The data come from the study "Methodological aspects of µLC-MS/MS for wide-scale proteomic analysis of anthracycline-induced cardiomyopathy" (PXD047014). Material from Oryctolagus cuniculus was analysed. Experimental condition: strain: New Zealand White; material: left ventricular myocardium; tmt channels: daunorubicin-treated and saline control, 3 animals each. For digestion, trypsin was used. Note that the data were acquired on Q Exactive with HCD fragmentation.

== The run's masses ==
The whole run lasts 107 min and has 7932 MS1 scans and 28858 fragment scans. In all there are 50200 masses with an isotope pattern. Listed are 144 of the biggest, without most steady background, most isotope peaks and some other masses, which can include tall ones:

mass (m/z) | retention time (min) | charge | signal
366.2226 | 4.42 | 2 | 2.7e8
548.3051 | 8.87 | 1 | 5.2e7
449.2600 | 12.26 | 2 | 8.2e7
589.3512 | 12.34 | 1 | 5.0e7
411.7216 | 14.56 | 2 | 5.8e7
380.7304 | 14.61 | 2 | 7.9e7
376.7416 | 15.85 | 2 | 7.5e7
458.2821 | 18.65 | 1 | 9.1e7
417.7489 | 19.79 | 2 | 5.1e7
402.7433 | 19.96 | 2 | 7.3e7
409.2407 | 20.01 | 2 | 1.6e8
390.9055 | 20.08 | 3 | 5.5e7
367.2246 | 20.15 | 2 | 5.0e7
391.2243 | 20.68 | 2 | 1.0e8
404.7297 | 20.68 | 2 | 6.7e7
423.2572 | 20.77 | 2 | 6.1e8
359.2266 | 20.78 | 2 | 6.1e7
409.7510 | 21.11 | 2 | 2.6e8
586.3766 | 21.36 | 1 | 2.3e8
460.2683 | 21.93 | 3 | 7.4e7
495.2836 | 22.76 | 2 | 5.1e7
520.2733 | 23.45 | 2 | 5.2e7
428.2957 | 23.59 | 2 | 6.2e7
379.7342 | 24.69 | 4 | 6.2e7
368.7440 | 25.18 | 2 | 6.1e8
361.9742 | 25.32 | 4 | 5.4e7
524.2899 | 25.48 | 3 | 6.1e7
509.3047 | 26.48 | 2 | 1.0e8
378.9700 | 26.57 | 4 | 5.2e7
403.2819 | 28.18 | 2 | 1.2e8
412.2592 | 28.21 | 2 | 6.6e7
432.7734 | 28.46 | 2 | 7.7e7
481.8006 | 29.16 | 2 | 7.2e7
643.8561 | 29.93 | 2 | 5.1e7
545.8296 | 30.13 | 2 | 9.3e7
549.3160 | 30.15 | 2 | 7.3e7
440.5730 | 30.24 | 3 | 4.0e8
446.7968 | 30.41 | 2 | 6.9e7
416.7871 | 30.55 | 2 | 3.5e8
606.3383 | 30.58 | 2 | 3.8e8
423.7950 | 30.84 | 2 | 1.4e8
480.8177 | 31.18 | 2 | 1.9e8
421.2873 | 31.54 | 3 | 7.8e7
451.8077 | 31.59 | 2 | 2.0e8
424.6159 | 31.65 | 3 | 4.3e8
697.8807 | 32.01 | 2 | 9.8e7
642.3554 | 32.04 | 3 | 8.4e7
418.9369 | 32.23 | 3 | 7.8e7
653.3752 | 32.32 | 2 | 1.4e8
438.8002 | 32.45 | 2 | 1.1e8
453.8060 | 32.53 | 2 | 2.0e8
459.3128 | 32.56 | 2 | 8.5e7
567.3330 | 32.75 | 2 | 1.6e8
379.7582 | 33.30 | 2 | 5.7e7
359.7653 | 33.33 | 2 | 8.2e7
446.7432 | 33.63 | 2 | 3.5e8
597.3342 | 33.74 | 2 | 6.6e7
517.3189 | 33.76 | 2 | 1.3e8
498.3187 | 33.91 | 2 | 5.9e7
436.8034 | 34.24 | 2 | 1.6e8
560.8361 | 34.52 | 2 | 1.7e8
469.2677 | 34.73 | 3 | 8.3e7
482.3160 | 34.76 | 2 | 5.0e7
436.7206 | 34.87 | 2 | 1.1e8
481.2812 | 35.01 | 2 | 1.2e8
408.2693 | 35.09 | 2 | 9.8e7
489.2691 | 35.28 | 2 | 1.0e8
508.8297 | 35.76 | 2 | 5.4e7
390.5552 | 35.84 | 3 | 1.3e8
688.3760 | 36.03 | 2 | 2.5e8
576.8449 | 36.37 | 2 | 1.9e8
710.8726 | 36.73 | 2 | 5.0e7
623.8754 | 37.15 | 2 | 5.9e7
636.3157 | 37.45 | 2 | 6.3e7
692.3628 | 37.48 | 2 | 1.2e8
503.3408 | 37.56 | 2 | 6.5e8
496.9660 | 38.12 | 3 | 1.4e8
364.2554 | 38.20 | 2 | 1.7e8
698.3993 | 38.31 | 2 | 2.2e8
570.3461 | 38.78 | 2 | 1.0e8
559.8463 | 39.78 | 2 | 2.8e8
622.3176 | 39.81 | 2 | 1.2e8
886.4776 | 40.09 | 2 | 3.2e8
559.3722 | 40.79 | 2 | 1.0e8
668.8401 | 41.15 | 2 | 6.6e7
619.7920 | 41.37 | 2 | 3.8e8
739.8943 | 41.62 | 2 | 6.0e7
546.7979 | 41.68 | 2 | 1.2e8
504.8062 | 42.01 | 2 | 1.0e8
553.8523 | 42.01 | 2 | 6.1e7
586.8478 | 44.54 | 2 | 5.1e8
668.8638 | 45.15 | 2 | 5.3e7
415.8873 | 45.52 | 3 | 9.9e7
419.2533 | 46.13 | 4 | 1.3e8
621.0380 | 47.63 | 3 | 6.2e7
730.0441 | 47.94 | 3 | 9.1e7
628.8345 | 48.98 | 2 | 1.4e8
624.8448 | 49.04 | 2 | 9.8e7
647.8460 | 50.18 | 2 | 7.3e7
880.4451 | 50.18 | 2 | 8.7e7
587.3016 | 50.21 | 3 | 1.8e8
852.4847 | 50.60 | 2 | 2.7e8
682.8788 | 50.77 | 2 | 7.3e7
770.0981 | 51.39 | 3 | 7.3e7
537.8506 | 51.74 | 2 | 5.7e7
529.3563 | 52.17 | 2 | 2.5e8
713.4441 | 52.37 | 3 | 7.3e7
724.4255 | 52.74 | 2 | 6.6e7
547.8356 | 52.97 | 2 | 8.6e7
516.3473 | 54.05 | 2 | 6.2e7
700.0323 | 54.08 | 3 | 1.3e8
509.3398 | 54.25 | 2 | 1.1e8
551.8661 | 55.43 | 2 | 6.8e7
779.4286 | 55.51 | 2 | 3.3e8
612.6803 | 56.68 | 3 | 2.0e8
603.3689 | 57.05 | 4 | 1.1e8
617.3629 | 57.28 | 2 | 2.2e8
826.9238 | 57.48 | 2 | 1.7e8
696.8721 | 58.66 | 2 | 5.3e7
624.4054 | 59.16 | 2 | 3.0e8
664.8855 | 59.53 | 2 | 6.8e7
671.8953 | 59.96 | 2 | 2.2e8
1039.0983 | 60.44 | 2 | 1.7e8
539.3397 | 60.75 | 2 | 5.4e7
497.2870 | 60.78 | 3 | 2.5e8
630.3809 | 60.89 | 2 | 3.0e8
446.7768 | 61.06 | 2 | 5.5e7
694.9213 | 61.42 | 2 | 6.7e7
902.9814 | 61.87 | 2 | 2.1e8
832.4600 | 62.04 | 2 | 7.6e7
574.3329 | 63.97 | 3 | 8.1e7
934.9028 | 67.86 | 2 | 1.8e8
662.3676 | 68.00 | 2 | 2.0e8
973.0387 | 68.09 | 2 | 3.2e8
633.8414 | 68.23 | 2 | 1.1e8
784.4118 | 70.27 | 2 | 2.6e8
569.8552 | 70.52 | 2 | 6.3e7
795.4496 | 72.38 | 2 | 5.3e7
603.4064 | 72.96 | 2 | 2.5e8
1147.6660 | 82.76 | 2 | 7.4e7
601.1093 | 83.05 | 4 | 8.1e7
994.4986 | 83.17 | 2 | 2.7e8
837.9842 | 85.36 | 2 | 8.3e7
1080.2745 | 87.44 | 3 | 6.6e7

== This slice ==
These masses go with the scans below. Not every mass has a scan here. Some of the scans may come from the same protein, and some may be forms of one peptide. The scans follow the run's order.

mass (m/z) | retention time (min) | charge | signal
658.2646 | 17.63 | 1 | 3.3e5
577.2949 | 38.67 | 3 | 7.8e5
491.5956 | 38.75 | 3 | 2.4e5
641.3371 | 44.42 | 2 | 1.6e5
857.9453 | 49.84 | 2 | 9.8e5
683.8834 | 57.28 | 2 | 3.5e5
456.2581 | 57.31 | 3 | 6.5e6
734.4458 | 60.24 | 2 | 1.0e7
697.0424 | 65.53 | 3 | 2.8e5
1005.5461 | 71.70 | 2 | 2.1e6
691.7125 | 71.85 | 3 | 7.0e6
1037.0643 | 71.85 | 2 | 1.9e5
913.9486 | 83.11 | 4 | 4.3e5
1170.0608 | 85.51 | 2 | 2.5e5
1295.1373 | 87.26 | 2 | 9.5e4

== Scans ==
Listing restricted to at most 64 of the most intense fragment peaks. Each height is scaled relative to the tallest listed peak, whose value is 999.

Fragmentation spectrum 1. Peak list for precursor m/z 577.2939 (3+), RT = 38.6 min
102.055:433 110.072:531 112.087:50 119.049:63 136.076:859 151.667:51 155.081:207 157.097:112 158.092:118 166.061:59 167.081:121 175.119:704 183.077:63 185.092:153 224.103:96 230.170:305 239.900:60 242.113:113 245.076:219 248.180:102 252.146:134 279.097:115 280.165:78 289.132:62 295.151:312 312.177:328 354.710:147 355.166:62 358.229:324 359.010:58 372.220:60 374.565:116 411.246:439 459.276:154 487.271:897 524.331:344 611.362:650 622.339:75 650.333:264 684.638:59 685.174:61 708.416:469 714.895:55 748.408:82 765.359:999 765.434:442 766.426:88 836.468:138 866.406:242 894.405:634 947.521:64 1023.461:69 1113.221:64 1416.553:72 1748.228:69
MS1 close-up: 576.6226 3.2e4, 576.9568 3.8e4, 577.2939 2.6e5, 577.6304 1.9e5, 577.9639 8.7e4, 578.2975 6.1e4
Peak assignments:
175.119: y1 +R
312.177: y2 +H
411.246: y3 +V
524.331: y4 +I
611.362: y5 +S
708.416: y6 +P
354.710: y6++
765.434: y7 +G
836.468: y8 +A
358.229: b1 +(+229.16)-Q
487.271: b2 +E
650.333: b3 +Y
765.359: b4 +D
894.405: b5 +E
158.092: y1-NH3
295.151: y2-NH3
748.408: y7-NH3
459.276: a2
622.339: a3
866.406: a5
155.081: GP internal
157.097: PS-CO internal
167.081: PS-H2O internal
185.092: PS internal
224.103: GPS-H2O internal
242.113: GPS internal
245.076: DE internal
279.097: YD internal
102.055: immonium E
110.072: immonium H
112.087: immonium R-NH3
136.076: immonium Y
230.170: whole tag
Best match: (+229.16)-QEYDEAGPSIVHR, 99%

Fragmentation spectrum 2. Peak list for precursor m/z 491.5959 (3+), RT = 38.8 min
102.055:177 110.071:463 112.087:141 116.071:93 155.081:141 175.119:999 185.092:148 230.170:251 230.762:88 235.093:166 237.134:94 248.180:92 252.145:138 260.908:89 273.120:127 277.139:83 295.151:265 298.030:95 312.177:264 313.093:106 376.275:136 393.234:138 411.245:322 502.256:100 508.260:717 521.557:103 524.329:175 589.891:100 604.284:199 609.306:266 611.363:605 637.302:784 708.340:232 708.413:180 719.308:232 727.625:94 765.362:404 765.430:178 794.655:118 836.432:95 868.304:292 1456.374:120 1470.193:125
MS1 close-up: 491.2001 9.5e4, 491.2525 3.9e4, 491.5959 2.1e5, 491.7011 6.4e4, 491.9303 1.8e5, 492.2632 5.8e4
Relative to scan 1, this peptide measures about 257.09 Da lighter. Recurring here: scan 1's y1, y2, y3, y4, y5, y6 and y7. Shifted by that mass: that scan's b3 to 393.234 (b1 here), b4 to 508.260 (b2 here), b5 to 637.302 (b3 here).
Peak assignments:
175.119: y1 +R
312.177: y2 +H
411.245: y3 +V
524.329: y4 +I
611.363: y5 +S
708.413: y6 +P
765.430: y7 +G
393.234: b1 +(+229.16)-Y
508.260: b2 +D
637.302: b3 +E
708.340: b4 +A
765.362: b5 +G
295.151: y2-NH3
609.306: a3
155.081: GP internal
185.092: PS internal
237.134: VH internal
102.055: immonium E
110.071: immonium H
112.087: immonium R-NH3
230.170: whole tag
Best match: (+229.16)-YDEAGPSIVHR, 99%

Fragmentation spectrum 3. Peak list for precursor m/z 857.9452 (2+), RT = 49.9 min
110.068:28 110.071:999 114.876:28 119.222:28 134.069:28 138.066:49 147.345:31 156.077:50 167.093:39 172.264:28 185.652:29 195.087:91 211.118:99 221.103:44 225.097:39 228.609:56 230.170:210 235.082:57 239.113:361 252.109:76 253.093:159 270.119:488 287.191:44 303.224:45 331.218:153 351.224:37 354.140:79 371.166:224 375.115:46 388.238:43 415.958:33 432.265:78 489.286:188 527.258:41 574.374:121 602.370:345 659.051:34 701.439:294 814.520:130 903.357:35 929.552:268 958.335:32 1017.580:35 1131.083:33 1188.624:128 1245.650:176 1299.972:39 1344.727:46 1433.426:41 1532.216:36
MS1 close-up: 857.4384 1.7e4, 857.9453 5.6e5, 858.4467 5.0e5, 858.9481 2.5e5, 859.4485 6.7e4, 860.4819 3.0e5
Peak assignments:
270.119: y2 +HN
371.166: y3 +T
527.258: y5 +GV
331.218: b1 +(+229.16)-T
432.265: b2 +T
489.286: b3 +G
602.370: b4 +I
701.439: b5 +V
814.520: b6 +L
929.552: b7 +D
1188.624: b10 +SGD
1245.650: b11 +G
1344.727: b12 +V
252.109: y2-H2O
253.093: y2-NH3
354.140: y3-NH3
303.224: a1
574.374: a4
211.118: TH-CO internal
221.103: TH-H2O internal
239.113: TH internal
375.115: DSGD internal
110.071: immonium H
230.170: whole tag
Best match: (+229.16)-TTGIVLDSGDGVTHN, 99%

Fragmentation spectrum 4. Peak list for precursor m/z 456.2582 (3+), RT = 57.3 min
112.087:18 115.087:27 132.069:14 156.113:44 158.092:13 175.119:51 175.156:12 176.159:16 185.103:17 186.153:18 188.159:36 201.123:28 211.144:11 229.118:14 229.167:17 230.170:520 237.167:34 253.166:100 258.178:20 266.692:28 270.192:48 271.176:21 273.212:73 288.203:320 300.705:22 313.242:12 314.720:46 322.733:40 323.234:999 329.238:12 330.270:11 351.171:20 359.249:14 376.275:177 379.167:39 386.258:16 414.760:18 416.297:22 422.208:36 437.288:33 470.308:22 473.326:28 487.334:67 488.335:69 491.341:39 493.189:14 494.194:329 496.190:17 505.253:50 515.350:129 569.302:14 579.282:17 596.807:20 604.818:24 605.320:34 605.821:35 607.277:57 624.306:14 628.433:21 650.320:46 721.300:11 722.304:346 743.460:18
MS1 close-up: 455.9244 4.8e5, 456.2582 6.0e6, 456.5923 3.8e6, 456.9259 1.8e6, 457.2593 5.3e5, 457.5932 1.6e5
Peak assignments:
376.275: y1 +K(+229.16)
266.692: y2++ +R
323.234: y3++ +I
437.288: y5++ +ID
379.167: b1 +(+229.16)-C(+45.99)
494.194: b2 +D
607.277: b3 +I
722.304: b4 +D
359.249: y1-NH3
515.350: y2-NH3
258.178: y2-NH3++
628.433: y3-NH3
314.720: y3-NH3++
743.460: y4-NH3
351.171: a1
579.282: a3
201.123: DI-CO internal
229.118: DI internal
270.192: IR internal
112.087: immonium R-NH3
230.170: whole tag
Best match: (+229.16)-C(+45.99)DIDIRK(+229.16), 98%

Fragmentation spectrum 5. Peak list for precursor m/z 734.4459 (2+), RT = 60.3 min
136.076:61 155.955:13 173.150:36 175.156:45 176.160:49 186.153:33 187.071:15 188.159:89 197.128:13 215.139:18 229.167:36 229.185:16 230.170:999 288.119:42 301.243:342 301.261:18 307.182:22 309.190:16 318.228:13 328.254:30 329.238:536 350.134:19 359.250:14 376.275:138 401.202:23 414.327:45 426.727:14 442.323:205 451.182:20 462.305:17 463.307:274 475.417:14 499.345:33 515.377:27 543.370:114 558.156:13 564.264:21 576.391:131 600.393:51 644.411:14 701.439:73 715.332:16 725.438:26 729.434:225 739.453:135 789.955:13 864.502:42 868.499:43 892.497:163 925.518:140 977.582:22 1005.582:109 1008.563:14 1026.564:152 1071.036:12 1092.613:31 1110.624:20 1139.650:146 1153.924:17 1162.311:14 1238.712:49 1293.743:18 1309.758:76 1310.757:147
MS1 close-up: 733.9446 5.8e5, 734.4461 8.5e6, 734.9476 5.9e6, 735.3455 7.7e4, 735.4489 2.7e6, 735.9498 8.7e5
Peak assignments:
376.275: y1 +K(+229.16)
463.307: y2 +S
576.391: y3 +I
739.453: y4 +Y
868.499: y5 +E
925.518: y6 +G
1026.564: y7 +T
1139.650: y8 +L
329.238: b1 +(+229.16)-V
442.323: b2 +L
543.370: b3 +T
600.393: b4 +G
729.434: b5 +E
892.497: b6 +Y
1005.582: b7 +I
1092.613: b8 +S
359.250: y1-NH3
1008.563: y7-H2O
301.243: a1
414.327: a2
515.377: a3
701.439: a5
864.502: a6
977.582: a7
725.438: precursor-H2O++
187.071: GE internal
197.128: LT-H2O internal
215.139: LT internal
288.119: TGE internal
350.134: GEY internal
401.202: LTGE internal
451.182: TGEY internal
136.076: immonium Y
230.170: whole tag
Best match: (+229.16)-VLTGEYISK(+229.16), 99%

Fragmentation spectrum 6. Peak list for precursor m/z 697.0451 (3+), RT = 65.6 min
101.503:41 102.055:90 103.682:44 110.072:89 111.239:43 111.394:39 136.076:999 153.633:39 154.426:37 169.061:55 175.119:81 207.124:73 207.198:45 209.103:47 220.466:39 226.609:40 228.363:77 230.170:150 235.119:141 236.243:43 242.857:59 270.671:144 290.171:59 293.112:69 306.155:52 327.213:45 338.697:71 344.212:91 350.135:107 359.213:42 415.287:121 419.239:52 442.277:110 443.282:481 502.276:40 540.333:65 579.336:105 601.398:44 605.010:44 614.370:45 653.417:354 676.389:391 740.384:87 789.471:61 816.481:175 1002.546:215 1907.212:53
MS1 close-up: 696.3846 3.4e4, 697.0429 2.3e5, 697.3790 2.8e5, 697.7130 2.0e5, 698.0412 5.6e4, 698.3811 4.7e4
Peak assignments:
175.119: y1 +R
306.155: y2 +M
419.239: y3 +I
740.384: y6 +P(+15.99)HA
344.212: b1 +(+229.16)-N
443.282: b2 +V
540.333: b3 +P
653.417: b4 +I
816.481: b5 +Y
1002.546: b7 +EG
415.287: a2
209.103: HA internal
293.112: YE internal
350.135: YEG internal
102.055: immonium E
110.072: immonium H
136.076: immonium Y
230.170: whole tag
Best match: (+229.16)-NVPIYEGYALP(+15.99)HAIMR, 60% / (+229.16)-NVPIYEGYALPH(+15.99)AIMR, 35% / (+229.16)-NVPIYEGYALPHAIM(+15.99)R, 5%
The doubt is over which residue is modified.

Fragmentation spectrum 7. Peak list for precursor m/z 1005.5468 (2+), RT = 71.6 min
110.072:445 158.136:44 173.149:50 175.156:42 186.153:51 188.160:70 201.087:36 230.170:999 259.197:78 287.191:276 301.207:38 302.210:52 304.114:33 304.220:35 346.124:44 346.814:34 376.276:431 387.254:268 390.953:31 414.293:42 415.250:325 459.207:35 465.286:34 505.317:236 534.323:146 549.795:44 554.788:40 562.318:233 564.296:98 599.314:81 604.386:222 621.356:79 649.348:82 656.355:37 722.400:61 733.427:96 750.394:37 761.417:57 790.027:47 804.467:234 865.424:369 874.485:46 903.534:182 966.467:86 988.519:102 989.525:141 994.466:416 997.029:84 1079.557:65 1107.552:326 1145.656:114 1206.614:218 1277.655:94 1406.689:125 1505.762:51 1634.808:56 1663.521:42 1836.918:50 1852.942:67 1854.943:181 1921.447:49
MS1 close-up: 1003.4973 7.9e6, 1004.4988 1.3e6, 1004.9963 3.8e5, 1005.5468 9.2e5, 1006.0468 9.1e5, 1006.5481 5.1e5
Peak assignments:
376.276: y1 +K(+229.16)
505.317: y2 +E
604.386: y3 +V
733.427: y4 +E
804.467: y5 +A
903.534: y6 +V
1145.656: y8 +EL
287.191: b1 +(+229.16)-G
415.250: b2 +Q
562.318: b3 +F
649.348: b4 +S
750.394: b5 +T
865.424: b6 +D
994.466: b7 +E
1107.552: b8 +L
1206.614: b9 +V
1277.655: b10 +A
1406.689: b11 +E
1505.762: b12 +V
1634.808: b13 +E
259.197: a1
387.254: a2
534.323: a3
621.356: a4
722.400: a5
966.467: a7
1079.557: a8
997.029: precursor-NH3++
201.087: AE internal
304.114: STD internal
346.124: TDE internal
459.207: TDEL internal
230.170: whole tag
Best match: (+229.16)-GQFSTDELVAEVEK(+229.16), 99%

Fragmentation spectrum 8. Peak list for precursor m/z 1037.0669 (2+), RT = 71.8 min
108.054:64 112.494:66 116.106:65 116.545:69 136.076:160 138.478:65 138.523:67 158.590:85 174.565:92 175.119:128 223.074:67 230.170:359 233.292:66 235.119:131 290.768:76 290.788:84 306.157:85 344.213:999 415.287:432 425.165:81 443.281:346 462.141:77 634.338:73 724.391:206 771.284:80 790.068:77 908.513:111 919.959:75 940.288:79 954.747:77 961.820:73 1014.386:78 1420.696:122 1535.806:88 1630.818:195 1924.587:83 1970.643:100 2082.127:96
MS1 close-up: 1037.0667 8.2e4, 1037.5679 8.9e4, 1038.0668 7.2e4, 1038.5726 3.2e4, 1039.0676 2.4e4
Peak assignments:
175.119: y1 +R
306.157: y2 +M
724.391: y6
908.513: y8 +AL
1420.696: y12
344.213: b1 +(+229.16)-N
443.281: b2 +V
415.287: a2
235.119: PH internal
136.076: immonium Y
230.170: whole tag
Best match: (+229.16)-NVPIYEGYALPHAIMR, 90%

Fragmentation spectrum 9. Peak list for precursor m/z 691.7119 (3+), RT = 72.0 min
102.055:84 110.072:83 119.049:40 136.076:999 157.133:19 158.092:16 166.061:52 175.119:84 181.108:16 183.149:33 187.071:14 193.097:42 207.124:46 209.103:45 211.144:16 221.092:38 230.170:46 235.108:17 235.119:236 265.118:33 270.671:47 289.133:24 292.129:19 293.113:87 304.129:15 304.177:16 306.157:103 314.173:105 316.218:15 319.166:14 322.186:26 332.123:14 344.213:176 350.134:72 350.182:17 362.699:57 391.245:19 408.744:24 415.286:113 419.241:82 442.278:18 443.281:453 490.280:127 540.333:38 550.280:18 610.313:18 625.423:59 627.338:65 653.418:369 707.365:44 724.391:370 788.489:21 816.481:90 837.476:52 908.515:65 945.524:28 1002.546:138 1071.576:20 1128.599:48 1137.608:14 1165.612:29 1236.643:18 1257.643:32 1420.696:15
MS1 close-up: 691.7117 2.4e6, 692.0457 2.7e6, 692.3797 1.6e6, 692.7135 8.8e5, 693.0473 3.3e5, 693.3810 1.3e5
The same neutral mass as scan 8, at another charge and at about the same time. Recurring here: that scan's b1, b2, y1, y2, y6, y8 and y12.
Peak assignments:
175.119: y1 +R
306.157: y2 +M
419.241: y3 +I
490.280: y4 +A
627.338: y5 +H
314.173: y5++
724.391: y6 +P
362.699: y6++
837.476: y7 +L
908.515: y8 +A
1071.576: y9 +Y
1128.599: y10 +G
1257.643: y11 +E
1420.696: y12 +Y
344.213: b1 +(+229.16)-N
443.281: b2 +V
540.333: b3 +P
653.418: b4 +I
816.481: b5 +Y
945.524: b6 +E
1002.546: b7 +G
1165.612: b8 +Y
1236.643: b9 +A
158.092: y1-NH3
289.133: y2-NH3
610.313: y5-NH3
707.365: y6-NH3
316.218: a1
415.286: a2
625.423: a4
788.489: a5
1137.608: a8
181.108: HA-CO internal
183.149: PI-CO internal
187.071: EG internal
193.097: GY-CO internal
207.124: PH-CO internal
209.103: HA internal
211.144: PI internal
221.092: GY internal
235.108: YA internal
235.119: PH internal
265.118: YE-CO internal
292.129: GYA internal
293.113: YE internal
322.186: HAI internal
332.123: YEG-H2O internal
350.134: YEG internal
550.280: PHAIM internal
102.055: immonium E
110.072: immonium H
136.076: immonium Y
230.170: whole tag
Best match: (+229.16)-NVPIYEGYALPHAIMR, 99%

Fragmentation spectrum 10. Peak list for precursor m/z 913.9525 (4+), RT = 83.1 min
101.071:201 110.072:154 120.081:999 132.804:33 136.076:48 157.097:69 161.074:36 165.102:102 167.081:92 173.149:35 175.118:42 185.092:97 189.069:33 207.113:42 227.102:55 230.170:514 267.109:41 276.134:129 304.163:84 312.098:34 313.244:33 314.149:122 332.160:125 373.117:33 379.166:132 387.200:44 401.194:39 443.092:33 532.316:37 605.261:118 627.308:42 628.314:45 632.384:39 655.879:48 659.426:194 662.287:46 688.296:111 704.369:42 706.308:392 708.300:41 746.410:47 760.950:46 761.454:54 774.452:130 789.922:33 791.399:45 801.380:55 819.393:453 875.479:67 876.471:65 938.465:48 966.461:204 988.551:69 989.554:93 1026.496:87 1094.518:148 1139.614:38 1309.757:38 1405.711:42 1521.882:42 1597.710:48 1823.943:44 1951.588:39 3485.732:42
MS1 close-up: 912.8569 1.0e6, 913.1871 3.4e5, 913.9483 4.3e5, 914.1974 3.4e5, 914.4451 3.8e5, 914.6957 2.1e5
Peak assignments:
379.166: b1 +(+229.16)-C(+45.99)
605.261: b3 +PE
706.308: b4 +T
819.393: b5 +L
966.461: b6 +F
1094.518: b7 +Q
659.426: y4-CH4SO
688.296: b4-H2O
801.380: b5-H2O
791.399: a5
938.465: a6
157.097: PS-CO internal
161.074: GM-CO internal
167.081: PS-H2O internal
185.092: PS internal
189.069: GM internal
227.102: PE internal
267.109: HE internal
276.134: FQ internal
314.149: PSF-H2O internal
332.160: PSF internal
101.071: immonium Q
110.072: immonium H
120.081: immonium F
136.076: immonium Y
230.170: whole tag
Best match: (+229.16)-C(+45.99)PETLFQPSFIGMESAGIHETTYNSIM(+15.99)K(+229.16) selected as M+1, 70% / (+229.16)-C(+45.99)PETLFQPSFIGM(+15.99)ESAGIHETTYNSIMK(+229.16) selected as M+1, 10% / something unlisted, 20%
The doubt is over which residue is modified.

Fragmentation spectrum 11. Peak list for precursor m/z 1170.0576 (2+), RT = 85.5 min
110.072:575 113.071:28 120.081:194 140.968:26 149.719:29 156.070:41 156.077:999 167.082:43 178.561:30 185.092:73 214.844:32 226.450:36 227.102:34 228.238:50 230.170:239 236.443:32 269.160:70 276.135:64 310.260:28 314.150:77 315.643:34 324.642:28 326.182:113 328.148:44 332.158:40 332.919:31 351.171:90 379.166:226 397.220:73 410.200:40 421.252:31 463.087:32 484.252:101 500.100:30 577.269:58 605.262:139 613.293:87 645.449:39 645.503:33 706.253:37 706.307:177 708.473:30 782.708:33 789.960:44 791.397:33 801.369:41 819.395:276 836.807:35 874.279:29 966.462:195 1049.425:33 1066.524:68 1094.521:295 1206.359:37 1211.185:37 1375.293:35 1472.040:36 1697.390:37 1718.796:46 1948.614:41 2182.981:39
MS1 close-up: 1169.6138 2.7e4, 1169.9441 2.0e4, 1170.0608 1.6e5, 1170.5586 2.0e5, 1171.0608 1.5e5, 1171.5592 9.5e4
Peak assignments:
156.077: y1 +H
269.160: y2 +I
326.182: y3 +G
397.220: y4 +A
484.252: y5 +S
613.293: y6 +E
379.166: b1 +(+229.16)-C(+45.99)
605.262: b3 +PE
706.307: b4 +T
819.395: b5 +L
966.462: b6 +F
1094.521: b7 +Q
351.171: a1
577.269: a3
791.397: a5
1066.524: a7
167.082: PS-H2O internal
185.092: PS internal
227.102: PE internal
276.135: FQ internal
314.150: PSF-H2O internal
328.148: PET internal
332.158: PSF internal
110.072: immonium H
120.081: immonium F
230.170: whole tag
Best match: (+229.16)-C(+45.99)PETLFQPSFIGMESAGIH, 99%

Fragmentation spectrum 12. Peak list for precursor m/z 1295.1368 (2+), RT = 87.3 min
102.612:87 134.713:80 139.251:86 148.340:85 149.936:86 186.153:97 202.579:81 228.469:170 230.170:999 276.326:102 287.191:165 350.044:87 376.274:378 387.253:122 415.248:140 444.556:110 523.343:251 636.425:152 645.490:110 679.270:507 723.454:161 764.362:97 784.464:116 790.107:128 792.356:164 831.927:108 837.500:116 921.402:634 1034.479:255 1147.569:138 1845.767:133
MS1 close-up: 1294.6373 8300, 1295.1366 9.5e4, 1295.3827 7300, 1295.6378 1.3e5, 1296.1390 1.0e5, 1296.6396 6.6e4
Peak assignments:
376.274: y1 +K(+229.16)
523.343: y2 +F
636.425: y3 +L
723.454: y4 +S
837.500: y5 +N
287.191: b1 +(+229.16)-G
415.248: b2 +Q
679.270: b4 +C(+45.99)D
792.356: b5 +L
921.402: b6 +E
1034.479: b7 +L
1147.569: b8 +I
387.253: a2
764.362: a5
230.170: whole tag
Best match: (+229.16)-GQC(+45.99)DLELINVC(+45.99)NENSLFK(+229.16), 99%

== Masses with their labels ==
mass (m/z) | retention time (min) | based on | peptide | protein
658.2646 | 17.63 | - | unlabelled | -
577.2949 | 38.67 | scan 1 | (+229.16)-QEYDEAGPSIVHR | ACTA1 (or a close relative)
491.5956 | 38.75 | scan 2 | (+229.16)-YDEAGPSIVHR | ACTA1 (or a close relative)
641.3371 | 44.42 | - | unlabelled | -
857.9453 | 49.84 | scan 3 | (+229.16)-TTGIVLDSGDGVTHN | ACTA1 (or a close relative)
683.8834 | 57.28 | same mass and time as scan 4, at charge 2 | (+229.16)-C(+45.99)DIDIRK(+229.16) | ACTA1 (or a close relative)
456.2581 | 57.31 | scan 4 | (+229.16)-C(+45.99)DIDIRK(+229.16) | ACTA1 (or a close relative)
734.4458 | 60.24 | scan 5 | (+229.16)-VLTGEYISK(+229.16) | ABLIM1
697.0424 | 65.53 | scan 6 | (+229.16)-NVPIYEGYALP(+15.99)HAIMR (site uncertain) | ACTA1 (or a close relative)
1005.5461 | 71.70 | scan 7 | (+229.16)-GQFSTDELVAEVEK(+229.16) | CLTC
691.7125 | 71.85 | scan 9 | (+229.16)-NVPIYEGYALPHAIMR | ACTA1 (or a close relative)
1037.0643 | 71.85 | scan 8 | (+229.16)-NVPIYEGYALPHAIMR | ACTA1 (or a close relative)
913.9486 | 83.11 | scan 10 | (+229.16)-C(+45.99)PETLFQPSFIGMESAGIHETTYNSIM(+15.99)K(+229.16) selected as M+1 (uncertain) | ACTA1 (or a close relative), if the peptide is right
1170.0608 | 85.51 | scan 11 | (+229.16)-C(+45.99)PETLFQPSFIGMESAGIH | ACTA1 (or a close relative)
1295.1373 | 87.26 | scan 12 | (+229.16)-GQC(+45.99)DLELINVC(+45.99)NENSLFK(+229.16) | CLTC

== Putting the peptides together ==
- Scans 1, 2, 3, 4, 6, 8, 9 and 11: 6 peptides of Actin, alpha skeletal muscle (ACTA1, P68135). These scans cover residues 150-179, 259-277, 287-293 and 362-374 of its 377 residues. Each could also come from a close relative. Scan 10 may belong here too.
- Scans 7 and 12: 2 peptides of Clathrin heavy chain (CLTC, A0A5F9DCD4). These scans cover residues 838-851 and 924-941 of its 1682 residues.